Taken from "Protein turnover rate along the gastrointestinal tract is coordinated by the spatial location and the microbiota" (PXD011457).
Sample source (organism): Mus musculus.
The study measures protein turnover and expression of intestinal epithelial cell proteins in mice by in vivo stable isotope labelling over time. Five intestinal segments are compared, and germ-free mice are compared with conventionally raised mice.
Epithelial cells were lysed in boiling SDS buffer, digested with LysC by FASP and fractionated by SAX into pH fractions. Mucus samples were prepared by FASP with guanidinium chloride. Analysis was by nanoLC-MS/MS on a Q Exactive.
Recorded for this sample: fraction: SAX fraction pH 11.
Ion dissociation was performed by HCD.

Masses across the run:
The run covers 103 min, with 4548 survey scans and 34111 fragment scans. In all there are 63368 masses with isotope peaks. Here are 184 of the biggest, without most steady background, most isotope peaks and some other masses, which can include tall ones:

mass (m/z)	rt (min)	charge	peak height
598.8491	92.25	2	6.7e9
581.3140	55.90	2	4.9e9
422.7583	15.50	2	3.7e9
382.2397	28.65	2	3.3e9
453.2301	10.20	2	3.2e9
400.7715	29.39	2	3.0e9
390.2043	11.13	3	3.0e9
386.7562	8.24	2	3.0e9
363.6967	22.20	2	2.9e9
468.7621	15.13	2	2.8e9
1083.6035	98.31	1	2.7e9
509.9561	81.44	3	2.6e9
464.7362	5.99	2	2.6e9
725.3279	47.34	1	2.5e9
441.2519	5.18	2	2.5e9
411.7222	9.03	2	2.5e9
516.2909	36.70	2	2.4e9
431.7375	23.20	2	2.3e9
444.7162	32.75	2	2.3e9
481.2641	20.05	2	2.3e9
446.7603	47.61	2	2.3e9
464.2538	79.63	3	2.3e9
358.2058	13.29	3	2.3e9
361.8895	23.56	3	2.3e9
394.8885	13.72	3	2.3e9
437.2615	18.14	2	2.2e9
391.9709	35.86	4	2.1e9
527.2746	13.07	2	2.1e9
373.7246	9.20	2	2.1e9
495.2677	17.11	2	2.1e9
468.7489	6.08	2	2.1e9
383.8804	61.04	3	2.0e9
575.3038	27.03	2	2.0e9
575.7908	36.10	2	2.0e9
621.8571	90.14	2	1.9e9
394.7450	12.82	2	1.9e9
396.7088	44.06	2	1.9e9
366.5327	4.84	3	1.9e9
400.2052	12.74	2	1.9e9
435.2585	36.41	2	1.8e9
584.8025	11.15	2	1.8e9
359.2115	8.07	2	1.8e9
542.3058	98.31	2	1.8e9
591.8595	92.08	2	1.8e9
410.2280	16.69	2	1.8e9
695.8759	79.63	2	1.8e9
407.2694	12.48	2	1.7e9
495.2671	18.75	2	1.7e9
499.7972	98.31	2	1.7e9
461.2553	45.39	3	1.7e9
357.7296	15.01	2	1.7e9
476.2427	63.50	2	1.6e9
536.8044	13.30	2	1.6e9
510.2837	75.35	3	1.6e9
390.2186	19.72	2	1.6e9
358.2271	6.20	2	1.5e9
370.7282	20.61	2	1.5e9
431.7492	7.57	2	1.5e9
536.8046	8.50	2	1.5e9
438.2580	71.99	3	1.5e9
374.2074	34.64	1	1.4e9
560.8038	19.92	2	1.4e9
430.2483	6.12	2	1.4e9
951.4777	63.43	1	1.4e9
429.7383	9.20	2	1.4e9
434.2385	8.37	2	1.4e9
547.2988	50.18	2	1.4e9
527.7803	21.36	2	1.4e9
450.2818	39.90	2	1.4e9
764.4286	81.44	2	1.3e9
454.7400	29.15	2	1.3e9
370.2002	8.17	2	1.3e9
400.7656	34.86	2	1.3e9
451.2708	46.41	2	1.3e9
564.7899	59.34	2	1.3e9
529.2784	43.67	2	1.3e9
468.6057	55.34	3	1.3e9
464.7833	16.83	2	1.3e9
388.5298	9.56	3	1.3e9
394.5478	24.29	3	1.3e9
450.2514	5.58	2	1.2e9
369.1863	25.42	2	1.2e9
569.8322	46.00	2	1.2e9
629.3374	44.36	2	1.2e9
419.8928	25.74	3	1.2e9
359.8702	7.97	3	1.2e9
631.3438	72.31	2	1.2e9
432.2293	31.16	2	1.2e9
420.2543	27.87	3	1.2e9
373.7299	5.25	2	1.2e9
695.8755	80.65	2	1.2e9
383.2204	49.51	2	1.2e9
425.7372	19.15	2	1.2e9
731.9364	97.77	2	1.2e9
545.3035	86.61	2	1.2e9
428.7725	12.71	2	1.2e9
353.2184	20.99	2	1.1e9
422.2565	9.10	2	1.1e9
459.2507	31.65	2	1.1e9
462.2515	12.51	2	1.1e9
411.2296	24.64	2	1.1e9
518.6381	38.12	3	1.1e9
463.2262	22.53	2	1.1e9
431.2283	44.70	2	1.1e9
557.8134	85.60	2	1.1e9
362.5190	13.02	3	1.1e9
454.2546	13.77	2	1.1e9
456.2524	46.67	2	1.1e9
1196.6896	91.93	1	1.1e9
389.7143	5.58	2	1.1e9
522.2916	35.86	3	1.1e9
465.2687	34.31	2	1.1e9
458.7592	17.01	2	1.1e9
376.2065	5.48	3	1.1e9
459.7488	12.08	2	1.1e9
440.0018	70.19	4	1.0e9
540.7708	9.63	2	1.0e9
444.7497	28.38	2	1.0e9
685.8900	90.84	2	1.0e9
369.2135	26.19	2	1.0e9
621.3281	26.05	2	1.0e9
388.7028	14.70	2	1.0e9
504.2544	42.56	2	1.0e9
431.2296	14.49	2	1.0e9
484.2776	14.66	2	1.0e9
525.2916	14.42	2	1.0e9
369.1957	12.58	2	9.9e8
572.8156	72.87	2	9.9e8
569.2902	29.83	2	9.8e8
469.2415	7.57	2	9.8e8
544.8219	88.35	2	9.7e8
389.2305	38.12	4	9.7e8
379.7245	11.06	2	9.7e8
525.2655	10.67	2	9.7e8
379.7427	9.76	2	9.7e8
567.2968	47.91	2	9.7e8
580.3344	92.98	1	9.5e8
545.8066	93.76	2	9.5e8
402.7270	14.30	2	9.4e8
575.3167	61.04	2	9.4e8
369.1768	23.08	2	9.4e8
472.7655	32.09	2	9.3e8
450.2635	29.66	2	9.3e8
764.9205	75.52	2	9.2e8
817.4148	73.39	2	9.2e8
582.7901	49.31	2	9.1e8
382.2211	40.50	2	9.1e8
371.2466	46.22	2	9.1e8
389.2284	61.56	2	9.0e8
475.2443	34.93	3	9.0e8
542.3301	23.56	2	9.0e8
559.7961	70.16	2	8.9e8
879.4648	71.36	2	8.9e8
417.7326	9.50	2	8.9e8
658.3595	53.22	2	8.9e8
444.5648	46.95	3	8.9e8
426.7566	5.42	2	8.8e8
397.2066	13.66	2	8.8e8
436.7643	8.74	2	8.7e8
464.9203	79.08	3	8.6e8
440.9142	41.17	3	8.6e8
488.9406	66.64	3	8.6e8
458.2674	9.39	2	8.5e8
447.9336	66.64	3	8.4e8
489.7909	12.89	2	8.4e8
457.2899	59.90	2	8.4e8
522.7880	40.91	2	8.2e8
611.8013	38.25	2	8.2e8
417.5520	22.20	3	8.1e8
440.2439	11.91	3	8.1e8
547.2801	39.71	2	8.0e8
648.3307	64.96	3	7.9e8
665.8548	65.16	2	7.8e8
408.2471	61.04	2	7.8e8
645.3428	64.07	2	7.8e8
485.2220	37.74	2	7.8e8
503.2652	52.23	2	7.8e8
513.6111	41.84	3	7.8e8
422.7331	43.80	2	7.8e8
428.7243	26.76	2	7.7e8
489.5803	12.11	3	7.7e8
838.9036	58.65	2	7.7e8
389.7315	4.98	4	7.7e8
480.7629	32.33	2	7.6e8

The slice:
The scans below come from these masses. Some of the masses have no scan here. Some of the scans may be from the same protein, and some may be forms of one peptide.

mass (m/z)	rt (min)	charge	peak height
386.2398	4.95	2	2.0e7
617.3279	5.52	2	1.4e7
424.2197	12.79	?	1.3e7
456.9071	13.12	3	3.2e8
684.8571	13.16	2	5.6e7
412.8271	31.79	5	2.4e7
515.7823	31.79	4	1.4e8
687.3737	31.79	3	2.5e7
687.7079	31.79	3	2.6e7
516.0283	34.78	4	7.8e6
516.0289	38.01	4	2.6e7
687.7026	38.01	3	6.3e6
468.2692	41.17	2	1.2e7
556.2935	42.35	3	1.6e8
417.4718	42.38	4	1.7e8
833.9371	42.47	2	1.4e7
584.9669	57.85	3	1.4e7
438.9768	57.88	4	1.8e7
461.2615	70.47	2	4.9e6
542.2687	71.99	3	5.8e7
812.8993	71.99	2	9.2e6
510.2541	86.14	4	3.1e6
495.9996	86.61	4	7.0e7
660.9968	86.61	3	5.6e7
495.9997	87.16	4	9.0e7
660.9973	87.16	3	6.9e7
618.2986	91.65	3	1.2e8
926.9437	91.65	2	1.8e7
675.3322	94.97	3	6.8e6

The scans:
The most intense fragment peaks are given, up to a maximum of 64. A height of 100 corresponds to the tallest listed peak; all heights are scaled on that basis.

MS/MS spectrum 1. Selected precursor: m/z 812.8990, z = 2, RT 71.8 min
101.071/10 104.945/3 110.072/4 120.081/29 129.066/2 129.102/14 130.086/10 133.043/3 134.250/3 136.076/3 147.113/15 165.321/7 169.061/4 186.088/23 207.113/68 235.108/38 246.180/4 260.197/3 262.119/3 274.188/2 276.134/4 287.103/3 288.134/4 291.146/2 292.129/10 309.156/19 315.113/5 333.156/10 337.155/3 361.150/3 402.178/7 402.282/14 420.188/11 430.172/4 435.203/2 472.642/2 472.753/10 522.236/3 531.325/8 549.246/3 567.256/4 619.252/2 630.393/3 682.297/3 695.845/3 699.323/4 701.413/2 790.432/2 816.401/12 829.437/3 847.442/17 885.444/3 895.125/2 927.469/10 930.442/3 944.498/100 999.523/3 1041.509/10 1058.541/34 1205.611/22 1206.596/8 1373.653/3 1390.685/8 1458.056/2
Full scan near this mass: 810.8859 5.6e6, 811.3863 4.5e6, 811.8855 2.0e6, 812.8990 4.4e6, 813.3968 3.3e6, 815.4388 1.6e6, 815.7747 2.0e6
Top candidate: SFGQFNPGC(cam)VERVK, almost certain
Source protein: RNA-binding protein 47 (Rbm47, Q91WT8)
Peak identities: Imm-Q = 101.071; Imm-F = 120.081; y(1)-H2O = 129.102; y(1)-NH3 = 130.086; Imm-C(cam) = 133.043; y(1) = 147.113; internal GQ = 186.088; a(2) = 207.113; b(2) = 235.108; y(2) = 246.180; internal FN = 262.119; internal QF = 276.134; b(3) = 292.129; internal PGC(cam) = 315.113; internal FGQ = 333.156; b(4)-H2O = 402.178; y(3) = 402.282; b(4) = 420.188; y(8)^2+ = 472.753; y(4) = 531.325; b(5)-H2O = 549.246; b(5) = 567.256; y(5) = 630.393; y(12)^2+ = 695.845; internal PGC(cam)VER = 699.323; y(7)-H2O = 829.437; y(7) = 847.442; y(8)-NH3 = 927.469; y(8) = 944.498; y(9)-NH3 = 1041.509; y(9) = 1058.541; y(10) = 1205.611; y(12)-NH3 = 1373.653; y(12) = 1390.685

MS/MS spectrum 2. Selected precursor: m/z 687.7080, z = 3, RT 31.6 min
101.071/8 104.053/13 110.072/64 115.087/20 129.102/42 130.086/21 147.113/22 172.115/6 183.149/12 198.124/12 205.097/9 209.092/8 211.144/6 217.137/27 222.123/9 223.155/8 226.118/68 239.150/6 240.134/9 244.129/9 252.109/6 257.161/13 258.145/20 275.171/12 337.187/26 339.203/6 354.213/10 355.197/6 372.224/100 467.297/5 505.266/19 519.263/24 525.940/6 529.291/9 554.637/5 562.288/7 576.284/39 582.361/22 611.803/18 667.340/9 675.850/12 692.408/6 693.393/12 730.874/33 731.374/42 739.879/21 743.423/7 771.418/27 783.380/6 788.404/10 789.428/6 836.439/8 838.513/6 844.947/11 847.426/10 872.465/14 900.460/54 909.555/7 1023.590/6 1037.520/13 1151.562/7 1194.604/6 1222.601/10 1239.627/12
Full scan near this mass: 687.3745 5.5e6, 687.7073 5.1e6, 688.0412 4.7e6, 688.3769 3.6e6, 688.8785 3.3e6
Top candidate: MLQRIEEHNAKQPLPQK at M+1, almost certain
Source protein: Ketohexokinase (Khk, P97328)
Peak identities: Imm-Q = 101.071; Imm-M = 104.053; Imm-H = 110.072; y(1)-H2O = 129.102; y(1)-NH3 = 130.086; y(1) = 147.113; internal PL-CO = 183.149; internal QP-CO = 198.124; internal PL = 211.144; a(2) = 217.137; internal QP = 226.118; internal HN = 252.109; y(2)-H2O = 257.161; y(2)-NH3 = 258.145; y(2) = 275.171; internal QPL = 339.203; y(3)-H2O = 354.213; y(3)-NH3 = 355.197; y(3) = 372.224; y(4)-H2O = 467.297; b(8)^2+ = 519.263; b(4) = 529.291; b(9)^2+ = 576.284; y(5) = 582.361; b(10)^2+ = 611.803; b(11)-NH3^2+ = 667.340; b(11)^2+ = 675.850; y(6)-NH3 = 693.393; b(12)-H2O^2+ = 730.874; b(12)-H2O^2+ isotope = 731.374; b(12)^2+ = 739.879; a(6) = 743.423; b(6) = 771.418; b(13)^2+ = 788.404; b(14)-NH3^2+ = 836.439; y(7) = 838.513; b(14)^2+ = 844.947; a(7) = 872.465; b(7) = 900.460; y(8) = 909.555; y(9) = 1023.590; b(8) = 1037.520; b(9) = 1151.562; a(10) = 1194.604; b(10) = 1222.601

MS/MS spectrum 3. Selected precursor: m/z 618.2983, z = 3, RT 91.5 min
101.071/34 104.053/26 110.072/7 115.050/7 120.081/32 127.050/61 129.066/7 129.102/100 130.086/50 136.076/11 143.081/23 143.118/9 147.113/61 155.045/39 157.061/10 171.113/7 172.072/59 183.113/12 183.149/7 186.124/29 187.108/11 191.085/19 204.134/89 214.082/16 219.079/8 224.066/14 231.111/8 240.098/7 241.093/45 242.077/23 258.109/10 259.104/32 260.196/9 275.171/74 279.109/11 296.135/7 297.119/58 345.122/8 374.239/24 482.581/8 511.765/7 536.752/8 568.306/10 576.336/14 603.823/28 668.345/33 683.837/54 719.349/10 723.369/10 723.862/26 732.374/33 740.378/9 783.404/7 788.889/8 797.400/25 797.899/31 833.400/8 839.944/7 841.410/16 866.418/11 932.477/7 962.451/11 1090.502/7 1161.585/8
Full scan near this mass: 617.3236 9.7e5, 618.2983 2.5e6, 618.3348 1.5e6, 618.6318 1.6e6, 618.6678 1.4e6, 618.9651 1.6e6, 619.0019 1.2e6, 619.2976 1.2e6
Top candidate: GNSMQEALRFGC(cam)QVAGK, almost certain
Source protein: Ketohexokinase (Khk, P97328)
Peak identities: Imm-Q = 101.071; Imm-M = 104.053; Imm-F = 120.081; internal AG = 129.066; y(1)-H2O = 129.102; y(1)-NH3 = 130.086; internal VA-CO = 143.118; y(1) = 147.113; b(2)-NH3 = 155.045; internal VA = 171.113; b(2) = 172.072; y(2)-H2O = 186.124; y(2)-NH3 = 187.108; internal SM-CO = 191.085; y(2) = 204.134; internal SM = 219.079; a(3) = 231.111; internal QE-H2O = 240.098; b(3)-H2O = 241.093; b(3)-NH3 = 242.077; internal QE = 258.109; b(3) = 259.104; y(3) = 275.171; y(4) = 374.239; y(9)^2+ = 511.765; y(10)^2+ = 568.306; y(11)^2+ = 603.823; y(12)^2+ = 668.345; y(7) = 719.349; y(13)-H2O^2+ = 723.369; y(13)-NH3^2+ = 723.862; y(13)^2+ = 732.374; y(14)-H2O^2+ = 788.889; y(14)^2+ = 797.899; y(15)^2+ = 841.410; y(8) = 866.418

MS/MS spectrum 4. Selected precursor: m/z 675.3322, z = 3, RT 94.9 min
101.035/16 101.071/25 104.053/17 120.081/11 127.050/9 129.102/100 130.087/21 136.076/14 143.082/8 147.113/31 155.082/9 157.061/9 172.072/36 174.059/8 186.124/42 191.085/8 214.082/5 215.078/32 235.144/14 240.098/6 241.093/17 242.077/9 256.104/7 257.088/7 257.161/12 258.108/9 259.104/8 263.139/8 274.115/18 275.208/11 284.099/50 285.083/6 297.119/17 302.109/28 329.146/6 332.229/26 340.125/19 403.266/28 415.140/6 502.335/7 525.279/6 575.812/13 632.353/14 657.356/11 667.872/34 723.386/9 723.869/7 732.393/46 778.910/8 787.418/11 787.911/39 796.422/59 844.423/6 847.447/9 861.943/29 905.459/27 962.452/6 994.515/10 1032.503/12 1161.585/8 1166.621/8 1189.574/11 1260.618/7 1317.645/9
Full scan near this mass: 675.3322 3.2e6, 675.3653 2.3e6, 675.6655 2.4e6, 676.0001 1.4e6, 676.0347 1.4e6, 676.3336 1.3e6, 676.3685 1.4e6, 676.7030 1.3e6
Top candidate: (carb)-GNSMQEALRFGC(cam)QVAGKK, highly likely
Source protein: Ketohexokinase (Khk, P97328)
Peak identities: b(1) = 101.035; Imm-Q = 101.071; Imm-M = 104.053; Imm-F = 120.081; y(1)-H2O = 129.102; y(1)-NH3 = 130.087; y(1) = 147.113; internal GK = 186.124; b(2) = 215.078; internal QE-H2O = 240.098; internal AGK = 257.161; internal QE = 258.108; a(3) = 274.115; y(2) = 275.208; b(3)-H2O = 284.099; b(3)-NH3 = 285.083; b(3) = 302.109; internal QEA = 329.146; y(3) = 332.229; y(4) = 403.266; b(4)-H2O = 415.140; y(5) = 502.335; y(10)^2+ = 575.812; y(11)^2+ = 632.353; y(12)^2+ = 667.872; y(13)-H2O^2+ = 723.386; y(13)^2+ = 732.393; y(14)-H2O^2+ = 787.418; y(14)-NH3^2+ = 787.911; y(14)^2+ = 796.422; y(8) = 847.447; y(15)^2+ = 861.943; y(16)^2+ = 905.459; y(9) = 994.515

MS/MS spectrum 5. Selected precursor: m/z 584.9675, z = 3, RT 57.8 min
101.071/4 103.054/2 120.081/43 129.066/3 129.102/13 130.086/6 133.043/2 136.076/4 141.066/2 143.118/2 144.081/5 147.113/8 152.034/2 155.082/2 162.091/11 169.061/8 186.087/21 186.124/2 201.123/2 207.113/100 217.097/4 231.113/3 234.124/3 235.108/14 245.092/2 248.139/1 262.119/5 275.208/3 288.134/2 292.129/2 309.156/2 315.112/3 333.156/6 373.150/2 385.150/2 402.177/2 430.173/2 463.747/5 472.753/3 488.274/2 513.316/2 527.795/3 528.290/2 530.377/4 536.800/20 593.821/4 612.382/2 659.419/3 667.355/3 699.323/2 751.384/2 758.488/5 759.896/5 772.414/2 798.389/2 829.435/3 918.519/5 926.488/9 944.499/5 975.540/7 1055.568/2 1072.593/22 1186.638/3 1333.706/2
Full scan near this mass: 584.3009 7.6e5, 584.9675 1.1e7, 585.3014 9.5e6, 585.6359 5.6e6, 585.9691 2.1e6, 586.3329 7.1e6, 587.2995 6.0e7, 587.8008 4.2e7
Relative to scan 1, this peptide measures about 128.10 Da heavier. The peaks in common include scan 1's b(2), b(3) and y(1). Moved by the same mass: scan 1's y(3) to 530.377 (y(4) here), y(4) to 659.419 (y(5) here), y(5) to 758.488 (y(6) here), y(7) to 975.540 (y(8) here), y(8) to 1072.593 (y(9) here).
Top candidate: SFGQFNPGC(cam)VERVKK, almost certain
Source protein: RNA-binding protein 47 (Rbm47, Q91WT8)
Peak identities: Imm-Q = 101.071; Imm-F = 120.081; y(1)-H2O = 129.102; y(1)-NH3 = 130.086; Imm-C(cam) = 133.043; y(1) = 147.113; internal PG = 155.082; internal GQ = 186.087; a(2) = 207.113; b(2)-H2O = 217.097; internal FN-CO = 234.124; b(2) = 235.108; internal FN = 262.119; y(2) = 275.208; b(3) = 292.129; internal PGC(cam) = 315.112; internal FGQ = 333.156; b(4)-H2O = 402.177; y(8)^2+ = 488.274; internal ERVK = 513.316; y(9)-H2O^2+ = 527.795; y(9)-NH3^2+ = 528.290; y(4) = 530.377; y(9)^2+ = 536.800; y(10)^2+ = 593.821; y(5) = 659.419; y(11)^2+ = 667.355; internal PGC(cam)VER = 699.323; y(13)-NH3^2+ = 751.384; y(6) = 758.488; y(13)^2+ = 759.896; y(7) = 918.519; y(8) = 975.540; y(9)-NH3 = 1055.568; y(9) = 1072.593; y(10) = 1186.638; y(11) = 1333.706

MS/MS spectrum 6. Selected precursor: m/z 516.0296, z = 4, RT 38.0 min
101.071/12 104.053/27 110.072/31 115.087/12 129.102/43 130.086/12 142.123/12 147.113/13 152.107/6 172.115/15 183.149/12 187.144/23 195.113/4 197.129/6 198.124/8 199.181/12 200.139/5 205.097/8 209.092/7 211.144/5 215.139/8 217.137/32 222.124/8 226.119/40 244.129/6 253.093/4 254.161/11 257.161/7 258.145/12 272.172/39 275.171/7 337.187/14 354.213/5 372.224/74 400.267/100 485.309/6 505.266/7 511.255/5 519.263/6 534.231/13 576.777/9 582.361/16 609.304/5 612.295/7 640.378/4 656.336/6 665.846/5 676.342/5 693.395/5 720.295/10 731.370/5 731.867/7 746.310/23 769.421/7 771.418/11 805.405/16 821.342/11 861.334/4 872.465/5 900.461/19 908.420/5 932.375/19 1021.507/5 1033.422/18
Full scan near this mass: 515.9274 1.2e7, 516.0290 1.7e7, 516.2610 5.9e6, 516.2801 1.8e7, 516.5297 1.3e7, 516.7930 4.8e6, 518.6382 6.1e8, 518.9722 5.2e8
Top candidate: MLQRIEEHN(deam)AKQPLPQK, almost certain
Source protein: Ketohexokinase (Khk, P97328)
Peak identities: Imm-Q = 101.071; Imm-M = 104.053; Imm-H = 110.072; y(1)-H2O = 129.102; y(1)-NH3 = 130.086; y(1) = 147.113; a(2) = 217.137; y(2)-H2O = 257.161; y(2)-NH3 = 258.145; y(2) = 275.171; y(3)-H2O = 354.213; y(3) = 372.224; y(4) = 485.309; b(8)^2+ = 519.263; b(9)^2+ = 576.777; y(5) = 582.361; b(10)^2+ = 612.295; b(11)^2+ = 676.342; y(6)-NH3 = 693.395; b(12)-H2O^2+ = 731.370; b(12)-H2O^2+ isotope = 731.867; b(6) = 771.418; a(7) = 872.465; b(7) = 900.461

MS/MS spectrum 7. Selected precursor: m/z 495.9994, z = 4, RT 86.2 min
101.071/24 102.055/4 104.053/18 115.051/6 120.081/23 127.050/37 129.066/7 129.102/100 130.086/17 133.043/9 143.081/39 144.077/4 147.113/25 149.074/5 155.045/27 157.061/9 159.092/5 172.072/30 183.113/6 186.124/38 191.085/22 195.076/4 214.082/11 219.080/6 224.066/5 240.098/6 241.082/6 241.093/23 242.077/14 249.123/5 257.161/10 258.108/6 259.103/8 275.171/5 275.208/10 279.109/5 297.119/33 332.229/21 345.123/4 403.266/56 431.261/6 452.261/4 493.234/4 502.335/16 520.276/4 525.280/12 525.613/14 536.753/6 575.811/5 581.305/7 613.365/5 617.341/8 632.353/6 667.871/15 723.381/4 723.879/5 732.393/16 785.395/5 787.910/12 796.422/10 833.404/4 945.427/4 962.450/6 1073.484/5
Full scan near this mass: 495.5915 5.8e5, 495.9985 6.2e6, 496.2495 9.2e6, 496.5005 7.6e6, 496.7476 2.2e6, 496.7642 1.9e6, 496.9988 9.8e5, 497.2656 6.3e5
Relative to scan 4, the neutral mass is about 43.01 Da lighter. The peaks in common include that scan's y(3), y(4), y(5), y(10)^2+, y(11)^2+, y(12)^2+, y(13)^2+ and y(14)^2+. Moved by the same mass: that scan's b(2) to 172.072, b(3) to 259.103.
Top candidate: GNSMQEALRFGC(cam)QVAGKK, almost certain
Source protein: Ketohexokinase (Khk, P97328)
Peak identities: Imm-Q = 101.071; Imm-E = 102.055; Imm-M = 104.053; Imm-F = 120.081; internal AG = 129.066; y(1)-H2O = 129.102; y(1)-NH3 = 130.086; Imm-C(cam) = 133.043; a(2) = 144.077; y(1) = 147.113; b(2)-NH3 = 155.045; b(2) = 172.072; internal GK = 186.124; internal SM-CO = 191.085; internal SM = 219.080; internal QE-H2O = 240.098; b(3)-H2O = 241.093; b(3)-NH3 = 242.077; internal AGK = 257.161; internal QE = 258.108; b(3) = 259.103; y(2) = 275.208; y(3) = 332.229; y(4) = 403.266; y(5) = 502.335; y(10)^2+ = 575.811; y(6)-NH3 = 613.365; y(11)^2+ = 632.353; y(12)^2+ = 667.871; y(13)-H2O^2+ = 723.381; y(13)-NH3^2+ = 723.879; y(13)^2+ = 732.393; y(14)-NH3^2+ = 787.910; y(14)^2+ = 796.422

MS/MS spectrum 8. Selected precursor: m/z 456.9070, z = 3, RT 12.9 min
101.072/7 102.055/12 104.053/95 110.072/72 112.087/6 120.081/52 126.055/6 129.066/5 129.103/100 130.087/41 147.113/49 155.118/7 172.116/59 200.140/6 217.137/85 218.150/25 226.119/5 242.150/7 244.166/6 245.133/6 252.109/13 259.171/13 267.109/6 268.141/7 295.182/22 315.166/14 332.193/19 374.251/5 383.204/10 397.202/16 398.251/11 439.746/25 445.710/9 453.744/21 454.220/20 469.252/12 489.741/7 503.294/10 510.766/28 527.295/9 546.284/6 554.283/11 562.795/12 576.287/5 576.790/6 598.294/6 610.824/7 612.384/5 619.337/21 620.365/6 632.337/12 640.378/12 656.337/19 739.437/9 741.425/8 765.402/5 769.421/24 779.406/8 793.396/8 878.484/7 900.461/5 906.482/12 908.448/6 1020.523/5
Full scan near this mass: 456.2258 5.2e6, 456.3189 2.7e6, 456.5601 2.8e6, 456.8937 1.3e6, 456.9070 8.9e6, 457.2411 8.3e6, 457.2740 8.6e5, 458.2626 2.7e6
Top candidate: MLQRIEEHNAK, almost certain
Source protein: Ketohexokinase (Khk, P97328)
Peak identities: Imm-Q = 101.072; Imm-E = 102.055; Imm-M = 104.053; Imm-H = 110.072; Imm-R-NH3 = 112.087; y(1)-H2O = 129.103; y(1)-NH3 = 130.087; y(1) = 147.113; y(2)-H2O = 200.140; a(2) = 217.137; y(2) = 218.150; internal LQ = 242.150; b(2) = 245.133; internal HN = 252.109; internal EH = 267.109; y(3)-NH3 = 315.166; y(3) = 332.193; internal LQR = 398.251; y(4) = 469.252; internal QRIE = 527.295; y(9)-NH3^2+ = 554.283; y(9)^2+ = 562.795; b(9)^2+ = 576.287; b(9)^2+ isotope = 576.790; y(5) = 598.294; y(10)-NH3^2+ = 610.824; y(10)^2+ = 619.337; b(7) = 900.461

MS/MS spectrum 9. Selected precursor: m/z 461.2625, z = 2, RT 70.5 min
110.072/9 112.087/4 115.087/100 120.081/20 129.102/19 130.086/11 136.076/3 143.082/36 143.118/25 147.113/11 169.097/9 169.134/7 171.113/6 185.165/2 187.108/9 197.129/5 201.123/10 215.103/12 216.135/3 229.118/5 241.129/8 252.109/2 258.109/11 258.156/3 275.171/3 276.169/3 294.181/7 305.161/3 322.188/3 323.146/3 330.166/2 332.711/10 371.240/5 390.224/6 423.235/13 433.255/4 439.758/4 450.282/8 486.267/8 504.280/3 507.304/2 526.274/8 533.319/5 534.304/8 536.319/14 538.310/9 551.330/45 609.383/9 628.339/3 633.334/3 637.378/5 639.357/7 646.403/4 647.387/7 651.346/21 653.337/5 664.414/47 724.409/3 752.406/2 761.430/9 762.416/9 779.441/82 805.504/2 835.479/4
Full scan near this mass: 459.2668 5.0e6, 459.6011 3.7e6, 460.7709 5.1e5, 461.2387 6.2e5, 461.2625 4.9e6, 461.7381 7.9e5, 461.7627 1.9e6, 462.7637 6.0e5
Top candidate: (carb)-VDLTRFK, highly likely
Source protein: Ketohexokinase (Khk, P97328)
Peak identities: Imm-R-NH3 = 112.087; a(1) = 115.087; Imm-F = 120.081; y(1)-H2O = 129.102; y(1)-NH3 = 130.086; b(1) = 143.082; y(1) = 147.113; internal DL-CO = 201.123; internal DL = 229.118; b(2) = 258.109; internal TR = 258.156; y(4)^2+ = 276.169; y(2) = 294.181; internal DLT = 330.166; y(5)^2+ = 332.711; internal LTR = 371.240; y(6)^2+ = 390.224; y(3)-NH3 = 433.255; y(3) = 450.282; internal DLTR = 486.267; y(4)-H2O = 533.319; y(4)-NH3 = 534.304; y(4) = 551.330; b(5) = 628.339; y(5)-H2O = 646.403; y(5)-NH3 = 647.387; y(5) = 664.414; y(6)-H2O = 761.430; y(6)-NH3 = 762.416; y(6) = 779.441

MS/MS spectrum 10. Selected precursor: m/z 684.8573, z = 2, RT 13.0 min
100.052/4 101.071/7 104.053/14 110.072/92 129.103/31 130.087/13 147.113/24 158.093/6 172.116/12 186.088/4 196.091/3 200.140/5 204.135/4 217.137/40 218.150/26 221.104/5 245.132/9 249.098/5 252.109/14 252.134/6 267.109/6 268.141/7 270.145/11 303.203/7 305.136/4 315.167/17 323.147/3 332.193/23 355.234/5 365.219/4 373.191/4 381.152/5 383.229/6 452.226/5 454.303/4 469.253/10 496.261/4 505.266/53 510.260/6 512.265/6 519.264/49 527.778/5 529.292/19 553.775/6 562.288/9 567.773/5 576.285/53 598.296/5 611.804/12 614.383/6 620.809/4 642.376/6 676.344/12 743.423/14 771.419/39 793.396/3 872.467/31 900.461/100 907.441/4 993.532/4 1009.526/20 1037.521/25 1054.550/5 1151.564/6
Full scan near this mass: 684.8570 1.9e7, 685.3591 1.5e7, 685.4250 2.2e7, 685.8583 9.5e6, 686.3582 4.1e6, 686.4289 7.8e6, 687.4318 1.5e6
The same neutral mass as scan 8, in a different charge state and at about the same time. Recurring here: that scan's b(2), b(7), b(9)^2+, y(1), y(2), y(3), y(4) and y(5).
Top candidate: MLQRIEEHNAK, almost certain
Source protein: Ketohexokinase (Khk, P97328)
Peak identities: Imm-Q = 101.071; Imm-M = 104.053; Imm-H = 110.072; y(1)-H2O = 129.103; y(1)-NH3 = 130.087; y(1) = 147.113; internal NA-CO = 158.093; internal NA = 186.088; y(2)-H2O = 200.140; a(2) = 217.137; y(2) = 218.150; b(2) = 245.132; internal EH-H2O = 249.098; internal HN = 252.109; internal EH = 267.109; y(3)-NH3 = 315.167; internal HNA = 323.147; y(3) = 332.193; b(3) = 373.191; internal EHN = 381.152; y(4)-NH3 = 452.226; y(4) = 469.253; b(8)-H2O^2+ = 510.260; b(4)-NH3 = 512.265; b(8)^2+ = 519.264; b(4) = 529.292; b(9)-NH3^2+ = 567.773; b(9)^2+ = 576.285; y(5) = 598.296; b(10)^2+ = 611.804; a(5) = 614.383; b(5) = 642.376; p-NH3^2+ = 676.344; a(6) = 743.423; b(6) = 771.419; a(7) = 872.467; b(7) = 900.461; a(8) = 1009.526; b(8) = 1037.521; b(9) = 1151.564

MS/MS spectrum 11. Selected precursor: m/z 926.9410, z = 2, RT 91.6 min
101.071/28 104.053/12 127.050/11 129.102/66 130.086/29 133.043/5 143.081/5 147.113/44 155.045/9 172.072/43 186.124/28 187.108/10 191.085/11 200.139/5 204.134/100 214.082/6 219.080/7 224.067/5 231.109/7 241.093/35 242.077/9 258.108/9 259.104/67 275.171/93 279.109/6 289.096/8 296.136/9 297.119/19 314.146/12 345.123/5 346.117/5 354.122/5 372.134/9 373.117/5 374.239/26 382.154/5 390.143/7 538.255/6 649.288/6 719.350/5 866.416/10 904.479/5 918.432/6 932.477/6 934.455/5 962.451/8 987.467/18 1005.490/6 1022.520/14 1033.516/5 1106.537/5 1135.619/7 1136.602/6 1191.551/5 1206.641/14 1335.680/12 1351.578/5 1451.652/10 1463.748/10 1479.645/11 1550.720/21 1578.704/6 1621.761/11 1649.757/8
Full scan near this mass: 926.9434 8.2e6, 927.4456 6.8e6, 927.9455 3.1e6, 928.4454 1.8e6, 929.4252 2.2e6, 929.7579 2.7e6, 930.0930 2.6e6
The same neutral mass as scan 3, at another charge and at about the same time. Recurring here: that scan's b(2), b(3), y(1), y(2), y(3), y(4), y(7) and y(8).
Top candidate: GNSMQEALRFGC(cam)QVAGK, almost certain
Source protein: Ketohexokinase (Khk, P97328)
Peak identities: Imm-Q = 101.071; Imm-M = 104.053; y(1)-H2O = 129.102; y(1)-NH3 = 130.086; Imm-C(cam) = 133.043; y(1) = 147.113; b(2)-NH3 = 155.045; b(2) = 172.072; y(2)-H2O = 186.124; y(2)-NH3 = 187.108; internal SM-CO = 191.085; y(2) = 204.134; internal SM = 219.080; a(3) = 231.109; b(3)-H2O = 241.093; b(3)-NH3 = 242.077; internal QE = 258.108; b(3) = 259.104; y(3) = 275.171; internal C(cam)Q = 289.096; internal GC(cam)Q = 346.117; b(4)-H2O = 372.134; b(4)-NH3 = 373.117; y(4) = 374.239; b(4) = 390.143; y(7) = 719.350; y(8) = 866.416; p-NH3^2+ = 918.432; b(9) = 987.467; y(9)-NH3 = 1005.490; y(9) = 1022.520; b(11) = 1191.551; y(11) = 1206.641; y(12) = 1335.680; b(12) = 1351.578; a(13) = 1451.652; y(13) = 1463.748; b(13) = 1479.645; a(14) = 1550.720; b(14) = 1578.704; a(15) = 1621.761; b(15) = 1649.757

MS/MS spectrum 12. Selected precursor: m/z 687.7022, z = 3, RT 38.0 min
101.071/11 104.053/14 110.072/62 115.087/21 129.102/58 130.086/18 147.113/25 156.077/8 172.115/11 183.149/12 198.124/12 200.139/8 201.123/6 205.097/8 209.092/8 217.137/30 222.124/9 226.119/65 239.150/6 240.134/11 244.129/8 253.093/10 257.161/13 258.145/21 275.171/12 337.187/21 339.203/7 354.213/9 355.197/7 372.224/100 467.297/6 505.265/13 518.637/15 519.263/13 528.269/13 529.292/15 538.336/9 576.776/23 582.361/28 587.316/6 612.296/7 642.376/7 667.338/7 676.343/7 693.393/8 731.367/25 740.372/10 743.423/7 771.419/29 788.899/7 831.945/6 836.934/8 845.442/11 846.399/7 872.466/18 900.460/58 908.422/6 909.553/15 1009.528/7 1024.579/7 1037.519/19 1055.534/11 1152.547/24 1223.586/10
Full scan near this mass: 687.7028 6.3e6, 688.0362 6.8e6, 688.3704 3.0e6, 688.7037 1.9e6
Same neutral mass as scan 6, at another charge and at about the same time. The peaks in common include scan 6's b(8)^2+, b(9)^2+, b(10)^2+, b(11)^2+, y(1), y(2), y(3) and y(5).
Top candidate: MLQRIEEHN(deam)AKQPLPQK, almost certain
Source protein: Ketohexokinase (Khk, P97328)
Peak identities: Imm-Q = 101.071; Imm-M = 104.053; Imm-H = 110.072; y(1)-H2O = 129.102; y(1)-NH3 = 130.086; y(1) = 147.113; internal QP-CO = 198.124; internal AK = 200.139; a(2) = 217.137; internal QP = 226.119; internal HN(deam) = 253.093; y(2)-H2O = 257.161; y(2)-NH3 = 258.145; y(2) = 275.171; internal QPL = 339.203; y(3)-H2O = 354.213; y(3)-NH3 = 355.197; y(3) = 372.224; y(4)-H2O = 467.297; b(8)^2+ = 519.263; b(4) = 529.292; b(9)^2+ = 576.776; y(5) = 582.361; b(10)^2+ = 612.296; b(5) = 642.376; b(11)-H2O^2+ = 667.338; b(11)^2+ = 676.343; y(6)-NH3 = 693.393; b(12)-H2O^2+ = 731.367; b(12)^2+ = 740.372; a(6) = 743.423; b(6) = 771.419; b(13)^2+ = 788.899; b(14)-NH3^2+ = 836.934; b(14)^2+ = 845.442; a(7) = 872.466; b(7) = 900.460; y(8) = 909.553; a(8) = 1009.528; y(9) = 1024.579; b(8) = 1037.519; b(9) = 1152.547; b(10) = 1223.586

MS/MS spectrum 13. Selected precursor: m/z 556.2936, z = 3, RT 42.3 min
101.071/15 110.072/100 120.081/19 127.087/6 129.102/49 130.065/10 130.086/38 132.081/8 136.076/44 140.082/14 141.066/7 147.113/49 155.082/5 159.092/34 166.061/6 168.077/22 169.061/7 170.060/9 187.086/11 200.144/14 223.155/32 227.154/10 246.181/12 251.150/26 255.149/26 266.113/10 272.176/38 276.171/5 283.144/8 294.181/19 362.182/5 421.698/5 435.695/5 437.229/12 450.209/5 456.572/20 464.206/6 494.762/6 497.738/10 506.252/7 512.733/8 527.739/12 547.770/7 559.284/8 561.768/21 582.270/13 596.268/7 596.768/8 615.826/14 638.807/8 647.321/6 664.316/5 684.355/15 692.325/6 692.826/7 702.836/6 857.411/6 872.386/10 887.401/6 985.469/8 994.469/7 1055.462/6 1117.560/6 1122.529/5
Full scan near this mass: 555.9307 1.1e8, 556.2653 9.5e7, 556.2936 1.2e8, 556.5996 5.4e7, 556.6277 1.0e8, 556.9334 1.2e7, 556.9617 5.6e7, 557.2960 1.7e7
Top candidate: WIHIEGRNASEQVK, almost certain
Source protein: Ketohexokinase (Khk, P97328)
Peak identities: Imm-Q = 101.071; Imm-H = 110.072; y(1)-H2O = 129.102; y(1)-NH3 = 130.086; y(1) = 147.113; Imm-W = 159.092; y(2) = 246.181; a(2) = 272.176; b(3) = 437.229; y(12)^3+ = 456.572; y(9)^2+ = 494.762; y(10)^2+ = 559.284; y(11)^2+ = 615.826; b(11)-NH3^2+ = 638.807; b(11)^2+ = 647.321; y(12)^2+ = 684.355; b(12)-NH3^2+ = 702.836; y(10) = 1117.560

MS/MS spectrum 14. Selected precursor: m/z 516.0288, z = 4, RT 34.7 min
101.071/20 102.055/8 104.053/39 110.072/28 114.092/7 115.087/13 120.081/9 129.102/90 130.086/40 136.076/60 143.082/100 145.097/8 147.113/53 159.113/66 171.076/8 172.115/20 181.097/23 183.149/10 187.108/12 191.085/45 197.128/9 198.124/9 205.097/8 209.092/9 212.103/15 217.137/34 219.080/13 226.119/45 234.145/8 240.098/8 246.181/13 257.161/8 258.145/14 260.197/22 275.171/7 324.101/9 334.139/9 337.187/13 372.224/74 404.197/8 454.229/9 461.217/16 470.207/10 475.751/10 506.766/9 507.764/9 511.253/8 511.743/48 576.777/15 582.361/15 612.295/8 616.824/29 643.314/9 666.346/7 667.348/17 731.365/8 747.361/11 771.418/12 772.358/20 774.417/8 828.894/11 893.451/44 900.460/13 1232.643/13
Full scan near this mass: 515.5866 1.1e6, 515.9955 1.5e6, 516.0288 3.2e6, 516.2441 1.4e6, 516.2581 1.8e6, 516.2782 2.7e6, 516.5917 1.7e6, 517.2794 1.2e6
The same neutral mass as scan 12, in a different charge state, but 3 min earlier. Shared peaks include that scan's b(6), b(7), b(9)^2+, b(10)^2+, y(1), y(2), y(3) and y(5).
Top candidate: MLQRIEEHN(deam)AKQPLPQK, highly likely
Source protein: Ketohexokinase (Khk, P97328)
Peak identities: Imm-Q = 101.071; Imm-E = 102.055; Imm-M = 104.053; Imm-H = 110.072; y(1)-H2O = 129.102; y(1)-NH3 = 130.086; y(1) = 147.113; a(2) = 217.137; y(2)-H2O = 257.161; y(2)-NH3 = 258.145; y(2) = 275.171; y(3) = 372.224; b(9)^2+ = 576.777; y(5) = 582.361; b(10)^2+ = 612.295; b(12)-H2O^2+ = 731.365; b(6) = 771.418; b(7) = 900.460

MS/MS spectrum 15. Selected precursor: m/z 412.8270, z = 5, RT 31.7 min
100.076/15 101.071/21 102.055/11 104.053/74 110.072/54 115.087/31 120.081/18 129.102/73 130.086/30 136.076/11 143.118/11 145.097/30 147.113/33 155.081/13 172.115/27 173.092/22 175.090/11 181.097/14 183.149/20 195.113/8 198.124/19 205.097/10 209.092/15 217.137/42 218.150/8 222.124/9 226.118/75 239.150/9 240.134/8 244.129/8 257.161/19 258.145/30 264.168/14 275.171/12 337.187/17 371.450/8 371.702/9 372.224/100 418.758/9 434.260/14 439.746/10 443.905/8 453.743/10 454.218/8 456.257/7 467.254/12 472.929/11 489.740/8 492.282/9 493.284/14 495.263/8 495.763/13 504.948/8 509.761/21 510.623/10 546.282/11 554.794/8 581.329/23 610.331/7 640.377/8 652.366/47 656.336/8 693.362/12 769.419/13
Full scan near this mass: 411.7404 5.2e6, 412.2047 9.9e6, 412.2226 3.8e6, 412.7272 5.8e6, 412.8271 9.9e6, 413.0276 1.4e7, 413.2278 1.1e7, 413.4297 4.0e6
Compared with scan 12, this peptide measures about 0.99 Da lighter. Recurring here: that scan's y(1), y(2) and y(3).
Top candidate: MLQRIEEHNAKQPLPQK, about even
Source protein: Ketohexokinase (Khk, P97328), if the peptide is right
Peak identities: Imm-Q = 101.071; Imm-E = 102.055; Imm-M = 104.053; Imm-H = 110.072; y(1)-H2O = 129.102; y(1)-NH3 = 130.086; y(1) = 147.113; a(2) = 217.137; y(2)-H2O = 257.161; y(2)-NH3 = 258.145; y(2) = 275.171; y(3) = 372.224

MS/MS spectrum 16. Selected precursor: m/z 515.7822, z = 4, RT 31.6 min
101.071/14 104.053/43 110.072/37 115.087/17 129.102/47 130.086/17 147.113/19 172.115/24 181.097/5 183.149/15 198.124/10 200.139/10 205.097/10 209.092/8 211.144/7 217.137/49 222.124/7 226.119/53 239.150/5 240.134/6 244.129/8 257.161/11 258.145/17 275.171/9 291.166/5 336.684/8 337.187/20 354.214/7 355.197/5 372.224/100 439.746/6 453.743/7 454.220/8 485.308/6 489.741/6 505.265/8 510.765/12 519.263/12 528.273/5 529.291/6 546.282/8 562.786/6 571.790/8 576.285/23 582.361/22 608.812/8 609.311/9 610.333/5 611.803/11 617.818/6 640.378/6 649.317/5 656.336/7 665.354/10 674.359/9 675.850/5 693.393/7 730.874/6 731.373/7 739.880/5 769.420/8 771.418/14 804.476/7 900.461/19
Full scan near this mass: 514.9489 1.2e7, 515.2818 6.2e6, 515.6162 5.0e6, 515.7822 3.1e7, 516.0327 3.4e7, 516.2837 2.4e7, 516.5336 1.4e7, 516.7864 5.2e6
Compared with scan 12, the neutral mass is about 0.99 Da lighter. Recurring here: that scan's b(4), b(6), b(7), b(8)^2+, y(1), y(2), y(3) and y(5). Moved by the same mass, divided by the ion's charge: that scan's b(9)^2+ to 576.285, b(10)^2+ to 611.803, b(11)^2+ to 675.850, b(12)^2+ to 739.880.
Top candidate: MLQRIEEHNAKQPLPQK, almost certain
Source protein: Ketohexokinase (Khk, P97328)
Peak identities: Imm-Q = 101.071; Imm-M = 104.053; Imm-H = 110.072; y(1)-H2O = 129.102; y(1)-NH3 = 130.086; y(1) = 147.113; internal PL-CO = 183.149; internal QP-CO = 198.124; internal AK = 200.139; internal PL = 211.144; a(2) = 217.137; internal QP = 226.119; y(2)-H2O = 257.161; y(2)-NH3 = 258.145; y(2) = 275.171; y(3)-H2O = 354.214; y(3)-NH3 = 355.197; y(3) = 372.224; y(4) = 485.308; b(8)^2+ = 519.263; b(4) = 529.291; b(9)^2+ = 576.285; y(5) = 582.361; b(10)^2+ = 611.803; b(11)^2+ = 675.850; y(6)-NH3 = 693.393; b(12)-H2O^2+ = 730.874; b(12)-NH3^2+ = 731.373; b(12)^2+ = 739.880; b(6) = 771.418; b(7) = 900.461

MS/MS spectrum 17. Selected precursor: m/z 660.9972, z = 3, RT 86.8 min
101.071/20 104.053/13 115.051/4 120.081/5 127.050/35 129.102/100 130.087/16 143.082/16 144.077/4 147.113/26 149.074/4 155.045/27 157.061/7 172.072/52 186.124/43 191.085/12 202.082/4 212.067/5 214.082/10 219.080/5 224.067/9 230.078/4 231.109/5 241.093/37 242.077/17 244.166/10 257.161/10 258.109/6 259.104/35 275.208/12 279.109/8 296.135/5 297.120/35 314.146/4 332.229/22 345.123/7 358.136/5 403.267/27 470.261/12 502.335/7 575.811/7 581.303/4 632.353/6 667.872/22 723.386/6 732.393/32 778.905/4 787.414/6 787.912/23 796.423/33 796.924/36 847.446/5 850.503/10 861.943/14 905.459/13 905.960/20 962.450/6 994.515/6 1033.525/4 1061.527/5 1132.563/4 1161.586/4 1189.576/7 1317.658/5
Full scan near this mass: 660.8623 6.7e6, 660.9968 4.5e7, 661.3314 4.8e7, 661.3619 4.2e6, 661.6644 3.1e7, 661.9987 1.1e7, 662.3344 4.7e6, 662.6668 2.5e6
Same neutral mass as scan 7, at another charge. Recurring here: scan 7's y(3), y(4), y(5), y(10)^2+, y(11)^2+, y(12)^2+, y(13)^2+ and y(14)^2+.
Top candidate: GNSMQEALRFGC(cam)QVAGKK, almost certain
Source protein: Ketohexokinase (Khk, P97328)
Peak identities: Imm-Q = 101.071; Imm-M = 104.053; Imm-F = 120.081; y(1)-H2O = 129.102; y(1)-NH3 = 130.087; a(2) = 144.077; y(1) = 147.113; b(2)-NH3 = 155.045; b(2) = 172.072; internal GK = 186.124; internal SM-CO = 191.085; internal NS = 202.082; internal SM = 219.080; a(3) = 231.109; b(3)-H2O = 241.093; b(3)-NH3 = 242.077; internal AGK = 257.161; internal QE = 258.109; b(3) = 259.104; y(2) = 275.208; y(3) = 332.229; y(4) = 403.267; y(5) = 502.335; y(10)^2+ = 575.811; y(11)^2+ = 632.353; y(12)^2+ = 667.872; y(13)-H2O^2+ = 723.386; y(13)^2+ = 732.393; y(14)-H2O^2+ = 787.414; y(14)-NH3^2+ = 787.912; y(14)^2+ = 796.423; y(14)^2+ isotope = 796.924; y(8) = 847.446; y(15)^2+ = 861.943; y(16)^2+ = 905.459; y(16)^2+ isotope = 905.960; y(9) = 994.515

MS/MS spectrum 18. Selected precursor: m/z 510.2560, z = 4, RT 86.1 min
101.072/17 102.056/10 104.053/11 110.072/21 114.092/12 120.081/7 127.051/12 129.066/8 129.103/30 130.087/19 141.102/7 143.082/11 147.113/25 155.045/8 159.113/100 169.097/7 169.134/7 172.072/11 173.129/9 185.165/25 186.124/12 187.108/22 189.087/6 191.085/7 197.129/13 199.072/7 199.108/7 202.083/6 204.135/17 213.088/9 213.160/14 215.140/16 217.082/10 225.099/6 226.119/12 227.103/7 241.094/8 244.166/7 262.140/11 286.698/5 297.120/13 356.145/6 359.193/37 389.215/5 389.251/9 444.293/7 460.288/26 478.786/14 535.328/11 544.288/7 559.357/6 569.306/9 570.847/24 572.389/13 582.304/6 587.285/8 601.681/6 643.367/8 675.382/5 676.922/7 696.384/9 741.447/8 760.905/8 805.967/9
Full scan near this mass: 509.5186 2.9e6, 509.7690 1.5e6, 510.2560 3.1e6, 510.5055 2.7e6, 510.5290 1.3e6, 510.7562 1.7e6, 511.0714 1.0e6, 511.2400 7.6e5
Top candidate: GNSMQEALRFGC(cam)QVAGK(cam)K, less likely; else GNSMQEALRFGC(cam)QVAGKK(cam), less likely
The peaks do not settle the modification site.
Source protein: Ketohexokinase (Khk, P97328), if the peptide is right
Peak identities, taking the likeliest candidate: Imm-Q = 101.072; Imm-E = 102.056; Imm-M = 104.053; Imm-F = 120.081; y(1)-H2O = 129.103; y(1)-NH3 = 130.087; y(1) = 147.113; b(2)-NH3 = 155.045; b(2) = 172.072; b(3)-H2O = 241.094; y(3) = 389.251; y(4) = 460.288; y(5) = 559.357; y(12)^2+ = 696.384; y(13)^2+ = 760.905

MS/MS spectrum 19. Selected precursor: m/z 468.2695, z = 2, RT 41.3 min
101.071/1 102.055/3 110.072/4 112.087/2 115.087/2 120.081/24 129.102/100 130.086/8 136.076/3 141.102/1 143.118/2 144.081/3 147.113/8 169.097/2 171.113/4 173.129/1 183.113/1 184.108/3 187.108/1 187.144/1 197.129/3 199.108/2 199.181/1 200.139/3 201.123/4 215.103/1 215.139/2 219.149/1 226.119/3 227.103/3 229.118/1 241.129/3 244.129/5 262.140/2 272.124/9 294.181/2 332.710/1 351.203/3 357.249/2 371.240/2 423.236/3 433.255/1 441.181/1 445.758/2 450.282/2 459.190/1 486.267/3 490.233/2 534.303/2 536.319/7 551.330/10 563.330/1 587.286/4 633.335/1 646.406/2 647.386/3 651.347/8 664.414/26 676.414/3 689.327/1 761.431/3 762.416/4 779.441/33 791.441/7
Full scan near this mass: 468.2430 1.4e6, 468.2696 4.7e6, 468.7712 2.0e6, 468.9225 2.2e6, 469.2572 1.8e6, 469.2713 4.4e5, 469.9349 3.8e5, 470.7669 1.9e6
Relative to scan 9, the neutral mass is about 14.01 Da heavier. Shared peaks include scan 9's y(1), y(2), y(3), y(4), y(5), y(5)^2+ and y(6). Moved by the same mass: that scan's b(2) to 272.124.
Top candidate: (cam)-VDLTRFK, highly likely
Source protein: Ketohexokinase (Khk, P97328)
Peak identities: Imm-R-NH3 = 112.087; Imm-F = 120.081; a(1) = 129.102; y(1)-NH3 = 130.086; y(1) = 147.113; internal LT-CO = 187.144; internal LT-H2O = 197.129; internal DL-CO = 201.123; internal LT = 215.139; internal DL = 229.118; a(2) = 244.129; b(2) = 272.124; y(2) = 294.181; y(5)^2+ = 332.710; internal LTR = 371.240; y(3)-NH3 = 433.255; y(3) = 450.282; internal DLTR = 486.267; y(4)-NH3 = 534.303; y(4) = 551.330; y(5)-H2O = 646.406; y(5)-NH3 = 647.386; y(5) = 664.414; y(6)-H2O = 761.431; y(6)-NH3 = 762.416; y(6) = 779.441

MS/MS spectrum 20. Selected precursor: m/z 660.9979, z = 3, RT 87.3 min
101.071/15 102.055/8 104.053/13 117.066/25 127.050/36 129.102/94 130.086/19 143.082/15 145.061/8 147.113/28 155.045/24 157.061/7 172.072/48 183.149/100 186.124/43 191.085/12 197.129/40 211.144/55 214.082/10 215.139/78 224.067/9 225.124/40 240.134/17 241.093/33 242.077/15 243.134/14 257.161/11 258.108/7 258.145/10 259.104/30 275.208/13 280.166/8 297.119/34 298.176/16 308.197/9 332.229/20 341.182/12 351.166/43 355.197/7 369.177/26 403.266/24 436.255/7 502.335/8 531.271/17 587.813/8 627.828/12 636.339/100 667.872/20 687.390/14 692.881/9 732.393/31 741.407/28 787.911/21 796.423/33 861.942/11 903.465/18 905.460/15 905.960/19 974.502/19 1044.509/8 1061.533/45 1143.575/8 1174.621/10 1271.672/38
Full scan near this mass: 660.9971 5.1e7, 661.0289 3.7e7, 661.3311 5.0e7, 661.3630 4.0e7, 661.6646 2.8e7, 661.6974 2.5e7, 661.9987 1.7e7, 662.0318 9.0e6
The same precursor as scan 17. The peaks in common include scan 17's y(3), y(4), y(5), y(12)^2+, y(13)^2+, y(14)^2+, y(15)^2+ and y(16)^2+.
Top candidate: GNSMQEALRFGC(cam)QVAGKK, almost certain
Source protein: Ketohexokinase (Khk, P97328)
Peak identities: Imm-Q = 101.071; Imm-E = 102.055; Imm-M = 104.053; y(1)-H2O = 129.102; y(1)-NH3 = 130.086; y(1) = 147.113; b(2)-NH3 = 155.045; b(2) = 172.072; b(3)-H2O = 241.093; b(3)-NH3 = 242.077; internal AGK = 257.161; b(3) = 259.104; y(2) = 275.208; y(3) = 332.229; y(4) = 403.266; y(5) = 502.335; y(12)^2+ = 667.872; y(13)^2+ = 732.393; y(14)-NH3^2+ = 787.911; y(14)^2+ = 796.423; y(15)^2+ = 861.942; y(16)^2+ = 905.460; y(16)^2+ isotope = 905.960
Probable co-eluting peptide: ELGSLPLPLSASEQRQQK [z=3] - b(2) = 243.134; y(5) = 687.390; y(7) = 903.465; y(8) = 974.502; y(9) = 1061.533; y(10) = 1174.621; y(11) = 1271.672

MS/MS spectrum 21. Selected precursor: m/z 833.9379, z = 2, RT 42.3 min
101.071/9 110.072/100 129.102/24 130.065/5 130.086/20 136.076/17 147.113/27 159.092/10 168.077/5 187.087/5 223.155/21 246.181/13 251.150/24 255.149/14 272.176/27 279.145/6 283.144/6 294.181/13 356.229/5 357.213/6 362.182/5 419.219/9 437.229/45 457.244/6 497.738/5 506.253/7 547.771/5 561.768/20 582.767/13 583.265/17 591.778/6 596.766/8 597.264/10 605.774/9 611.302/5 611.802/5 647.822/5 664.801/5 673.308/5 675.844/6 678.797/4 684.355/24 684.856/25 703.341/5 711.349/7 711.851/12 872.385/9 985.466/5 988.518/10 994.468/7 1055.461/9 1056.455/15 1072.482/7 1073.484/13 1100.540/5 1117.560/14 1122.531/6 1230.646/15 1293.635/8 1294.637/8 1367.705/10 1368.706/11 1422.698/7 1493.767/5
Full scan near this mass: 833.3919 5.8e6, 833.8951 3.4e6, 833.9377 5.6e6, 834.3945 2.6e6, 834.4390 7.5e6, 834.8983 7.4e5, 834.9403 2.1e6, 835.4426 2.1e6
The same neutral mass as scan 13, at another charge and at about the same time. Recurring here: that scan's b(3), y(1), y(2), y(10) and y(12)^2+.
Top candidate: WIHIEGRNASEQVK, almost certain
Source protein: Ketohexokinase (Khk, P97328)
Peak identities: Imm-Q = 101.071; Imm-H = 110.072; y(1)-H2O = 129.102; y(1)-NH3 = 130.086; y(1) = 147.113; Imm-W = 159.092; internal IH-CO = 223.155; y(2) = 246.181; internal IH = 251.150; a(2) = 272.176; y(3)-H2O = 356.229; y(3)-NH3 = 357.213; b(3)-H2O = 419.219; b(3) = 437.229; y(8)-H2O^2+ = 457.244; y(12)-NH3^2+ = 675.844; y(12)^2+ = 684.355; y(12)^2+ isotope = 684.856; b(12)^2+ = 711.349; y(9) = 988.518; y(10)-NH3 = 1100.540; y(10) = 1117.560; y(11) = 1230.646; b(11) = 1293.635; b(11) isotope = 1294.637; y(12) = 1367.705; y(12) isotope = 1368.706

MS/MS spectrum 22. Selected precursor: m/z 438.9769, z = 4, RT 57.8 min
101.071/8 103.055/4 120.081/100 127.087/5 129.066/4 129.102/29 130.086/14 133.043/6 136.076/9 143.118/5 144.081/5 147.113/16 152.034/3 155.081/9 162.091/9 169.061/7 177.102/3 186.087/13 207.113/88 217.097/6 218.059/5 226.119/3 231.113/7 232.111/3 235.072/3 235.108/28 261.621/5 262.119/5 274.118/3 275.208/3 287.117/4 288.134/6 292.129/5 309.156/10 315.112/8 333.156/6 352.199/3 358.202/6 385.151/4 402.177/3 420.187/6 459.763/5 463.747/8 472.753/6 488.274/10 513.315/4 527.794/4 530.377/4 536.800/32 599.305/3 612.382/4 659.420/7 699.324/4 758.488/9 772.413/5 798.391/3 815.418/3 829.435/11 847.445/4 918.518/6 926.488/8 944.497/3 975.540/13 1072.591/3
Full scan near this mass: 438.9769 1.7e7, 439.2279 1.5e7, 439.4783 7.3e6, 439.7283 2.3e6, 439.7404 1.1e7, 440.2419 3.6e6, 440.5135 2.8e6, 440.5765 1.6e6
The same neutral mass as scan 5, at another charge and at about the same time. Shared peaks include scan 5's y(4), y(5), y(6), y(7), y(8), y(8)^2+, y(9) and y(9)^2+.
Top candidate: SFGQFNPGC(cam)VERVKK, almost certain
Source protein: RNA-binding protein 47 (Rbm47, Q91WT8)
Peak identities: Imm-Q = 101.071; Imm-F = 120.081; internal PG-CO = 127.087; y(1)-H2O = 129.102; y(1)-NH3 = 130.086; Imm-C(cam) = 133.043; y(1) = 147.113; internal PG = 155.081; internal GQ = 186.087; a(2) = 207.113; b(2)-H2O = 217.097; internal GC(cam) = 218.059; b(2) = 235.108; internal FN = 262.119; b(3)-H2O = 274.118; y(2) = 275.208; b(3) = 292.129; internal PGC(cam) = 315.112; internal FGQ = 333.156; y(9)^3+ = 358.202; b(4)-H2O = 402.177; b(4) = 420.187; y(7)^2+ = 459.763; y(8)^2+ = 488.274; internal ERVK = 513.315; y(9)-H2O^2+ = 527.794; y(4) = 530.377; y(9)^2+ = 536.800; y(5) = 659.420; internal PGC(cam)VER = 699.324; y(6) = 758.488; y(7) = 918.518; y(8) = 975.540; y(9) = 1072.591

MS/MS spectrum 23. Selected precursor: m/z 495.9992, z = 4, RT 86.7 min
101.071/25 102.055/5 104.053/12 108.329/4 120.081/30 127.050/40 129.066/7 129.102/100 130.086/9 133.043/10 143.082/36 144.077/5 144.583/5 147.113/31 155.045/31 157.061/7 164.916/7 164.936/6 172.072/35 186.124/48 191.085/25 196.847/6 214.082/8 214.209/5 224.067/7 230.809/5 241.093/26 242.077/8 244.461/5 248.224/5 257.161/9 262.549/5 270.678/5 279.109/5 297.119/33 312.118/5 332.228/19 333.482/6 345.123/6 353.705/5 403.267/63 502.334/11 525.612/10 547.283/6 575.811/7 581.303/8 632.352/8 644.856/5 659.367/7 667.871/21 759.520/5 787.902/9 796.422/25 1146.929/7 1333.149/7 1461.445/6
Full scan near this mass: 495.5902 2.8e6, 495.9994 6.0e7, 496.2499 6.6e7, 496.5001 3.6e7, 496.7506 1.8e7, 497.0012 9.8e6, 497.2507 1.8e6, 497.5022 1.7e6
The same precursor as scan 7. Shared peaks include that scan's y(1), y(3), y(4), y(5), y(10)^2+, y(11)^2+, y(12)^2+ and y(14)^2+.
Top candidate: GNSMQEALRFGC(cam)QVAGKK, almost certain
Source protein: Ketohexokinase (Khk, P97328)
Peak identities: Imm-Q = 101.071; Imm-E = 102.055; Imm-M = 104.053; Imm-F = 120.081; internal AG = 129.066; y(1)-H2O = 129.102; y(1)-NH3 = 130.086; Imm-C(cam) = 133.043; a(2) = 144.077; y(1) = 147.113; b(2)-NH3 = 155.045; b(2) = 172.072; internal GK = 186.124; b(3)-H2O = 241.093; b(3)-NH3 = 242.077; internal AGK = 257.161; y(3) = 332.228; y(4) = 403.267; y(5) = 502.334; y(10)^2+ = 575.811; y(11)^2+ = 632.352; y(12)^2+ = 667.871; y(14)-NH3^2+ = 787.902; y(14)^2+ = 796.422

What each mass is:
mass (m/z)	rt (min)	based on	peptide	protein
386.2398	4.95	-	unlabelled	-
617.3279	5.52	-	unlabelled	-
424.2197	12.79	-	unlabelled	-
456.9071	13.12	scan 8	MLQRIEEHNAK	Khk
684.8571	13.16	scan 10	MLQRIEEHNAK	Khk
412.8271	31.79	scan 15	MLQRIEEHNAKQPLPQK (uncertain)	Khk, if the peptide is right
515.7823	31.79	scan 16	MLQRIEEHNAKQPLPQK	Khk
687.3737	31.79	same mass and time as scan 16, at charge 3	MLQRIEEHNAKQPLPQK	Khk
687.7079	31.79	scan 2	MLQRIEEHNAKQPLPQK at M+1	Khk
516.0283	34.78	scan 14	MLQRIEEHN(deam)AKQPLPQK	Khk
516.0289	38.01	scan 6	MLQRIEEHN(deam)AKQPLPQK	Khk
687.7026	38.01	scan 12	MLQRIEEHN(deam)AKQPLPQK	Khk
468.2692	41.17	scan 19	(cam)-VDLTRFK	Khk
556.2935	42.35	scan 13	WIHIEGRNASEQVK	Khk
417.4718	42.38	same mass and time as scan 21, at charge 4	WIHIEGRNASEQVK	Khk
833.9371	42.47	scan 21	WIHIEGRNASEQVK	Khk
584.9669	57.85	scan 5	SFGQFNPGC(cam)VERVKK	Rbm47
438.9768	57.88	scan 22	SFGQFNPGC(cam)VERVKK	Rbm47
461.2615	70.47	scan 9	(carb)-VDLTRFK	Khk
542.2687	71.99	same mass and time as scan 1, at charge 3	SFGQFNPGC(cam)VERVK	Rbm47
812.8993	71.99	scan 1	SFGQFNPGC(cam)VERVK	Rbm47
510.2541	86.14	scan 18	GNSMQEALRFGC(cam)QVAGK(cam)K (only a guess)	Khk, if the peptide is right
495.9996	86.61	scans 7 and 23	GNSMQEALRFGC(cam)QVAGKK	Khk
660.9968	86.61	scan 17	GNSMQEALRFGC(cam)QVAGKK	Khk
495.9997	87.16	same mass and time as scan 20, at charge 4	GNSMQEALRFGC(cam)QVAGKK	Khk
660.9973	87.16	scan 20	GNSMQEALRFGC(cam)QVAGKK	Khk
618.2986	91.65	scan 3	GNSMQEALRFGC(cam)QVAGK	Khk
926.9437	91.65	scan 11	GNSMQEALRFGC(cam)QVAGK	Khk
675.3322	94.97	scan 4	(carb)-GNSMQEALRFGC(cam)QVAGKK	Khk

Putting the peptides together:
- Scans 1, 5 and 22: 2 peptides of RNA-binding protein 47 (Rbm47, Q91WT8). These scans cover residues 265-279 of its 590 residues.
- Scans 2, 3, 4, 6, 7, 8, 9, 10, 11, 12, 13, 14, 16, 17, 19, 20, 21 and 23: 6 peptides of Ketohexokinase (Khk, P97328). These scans cover residues 128-165 and 271-288 of its 298 residues. Scans 15 and 18 may belong here too.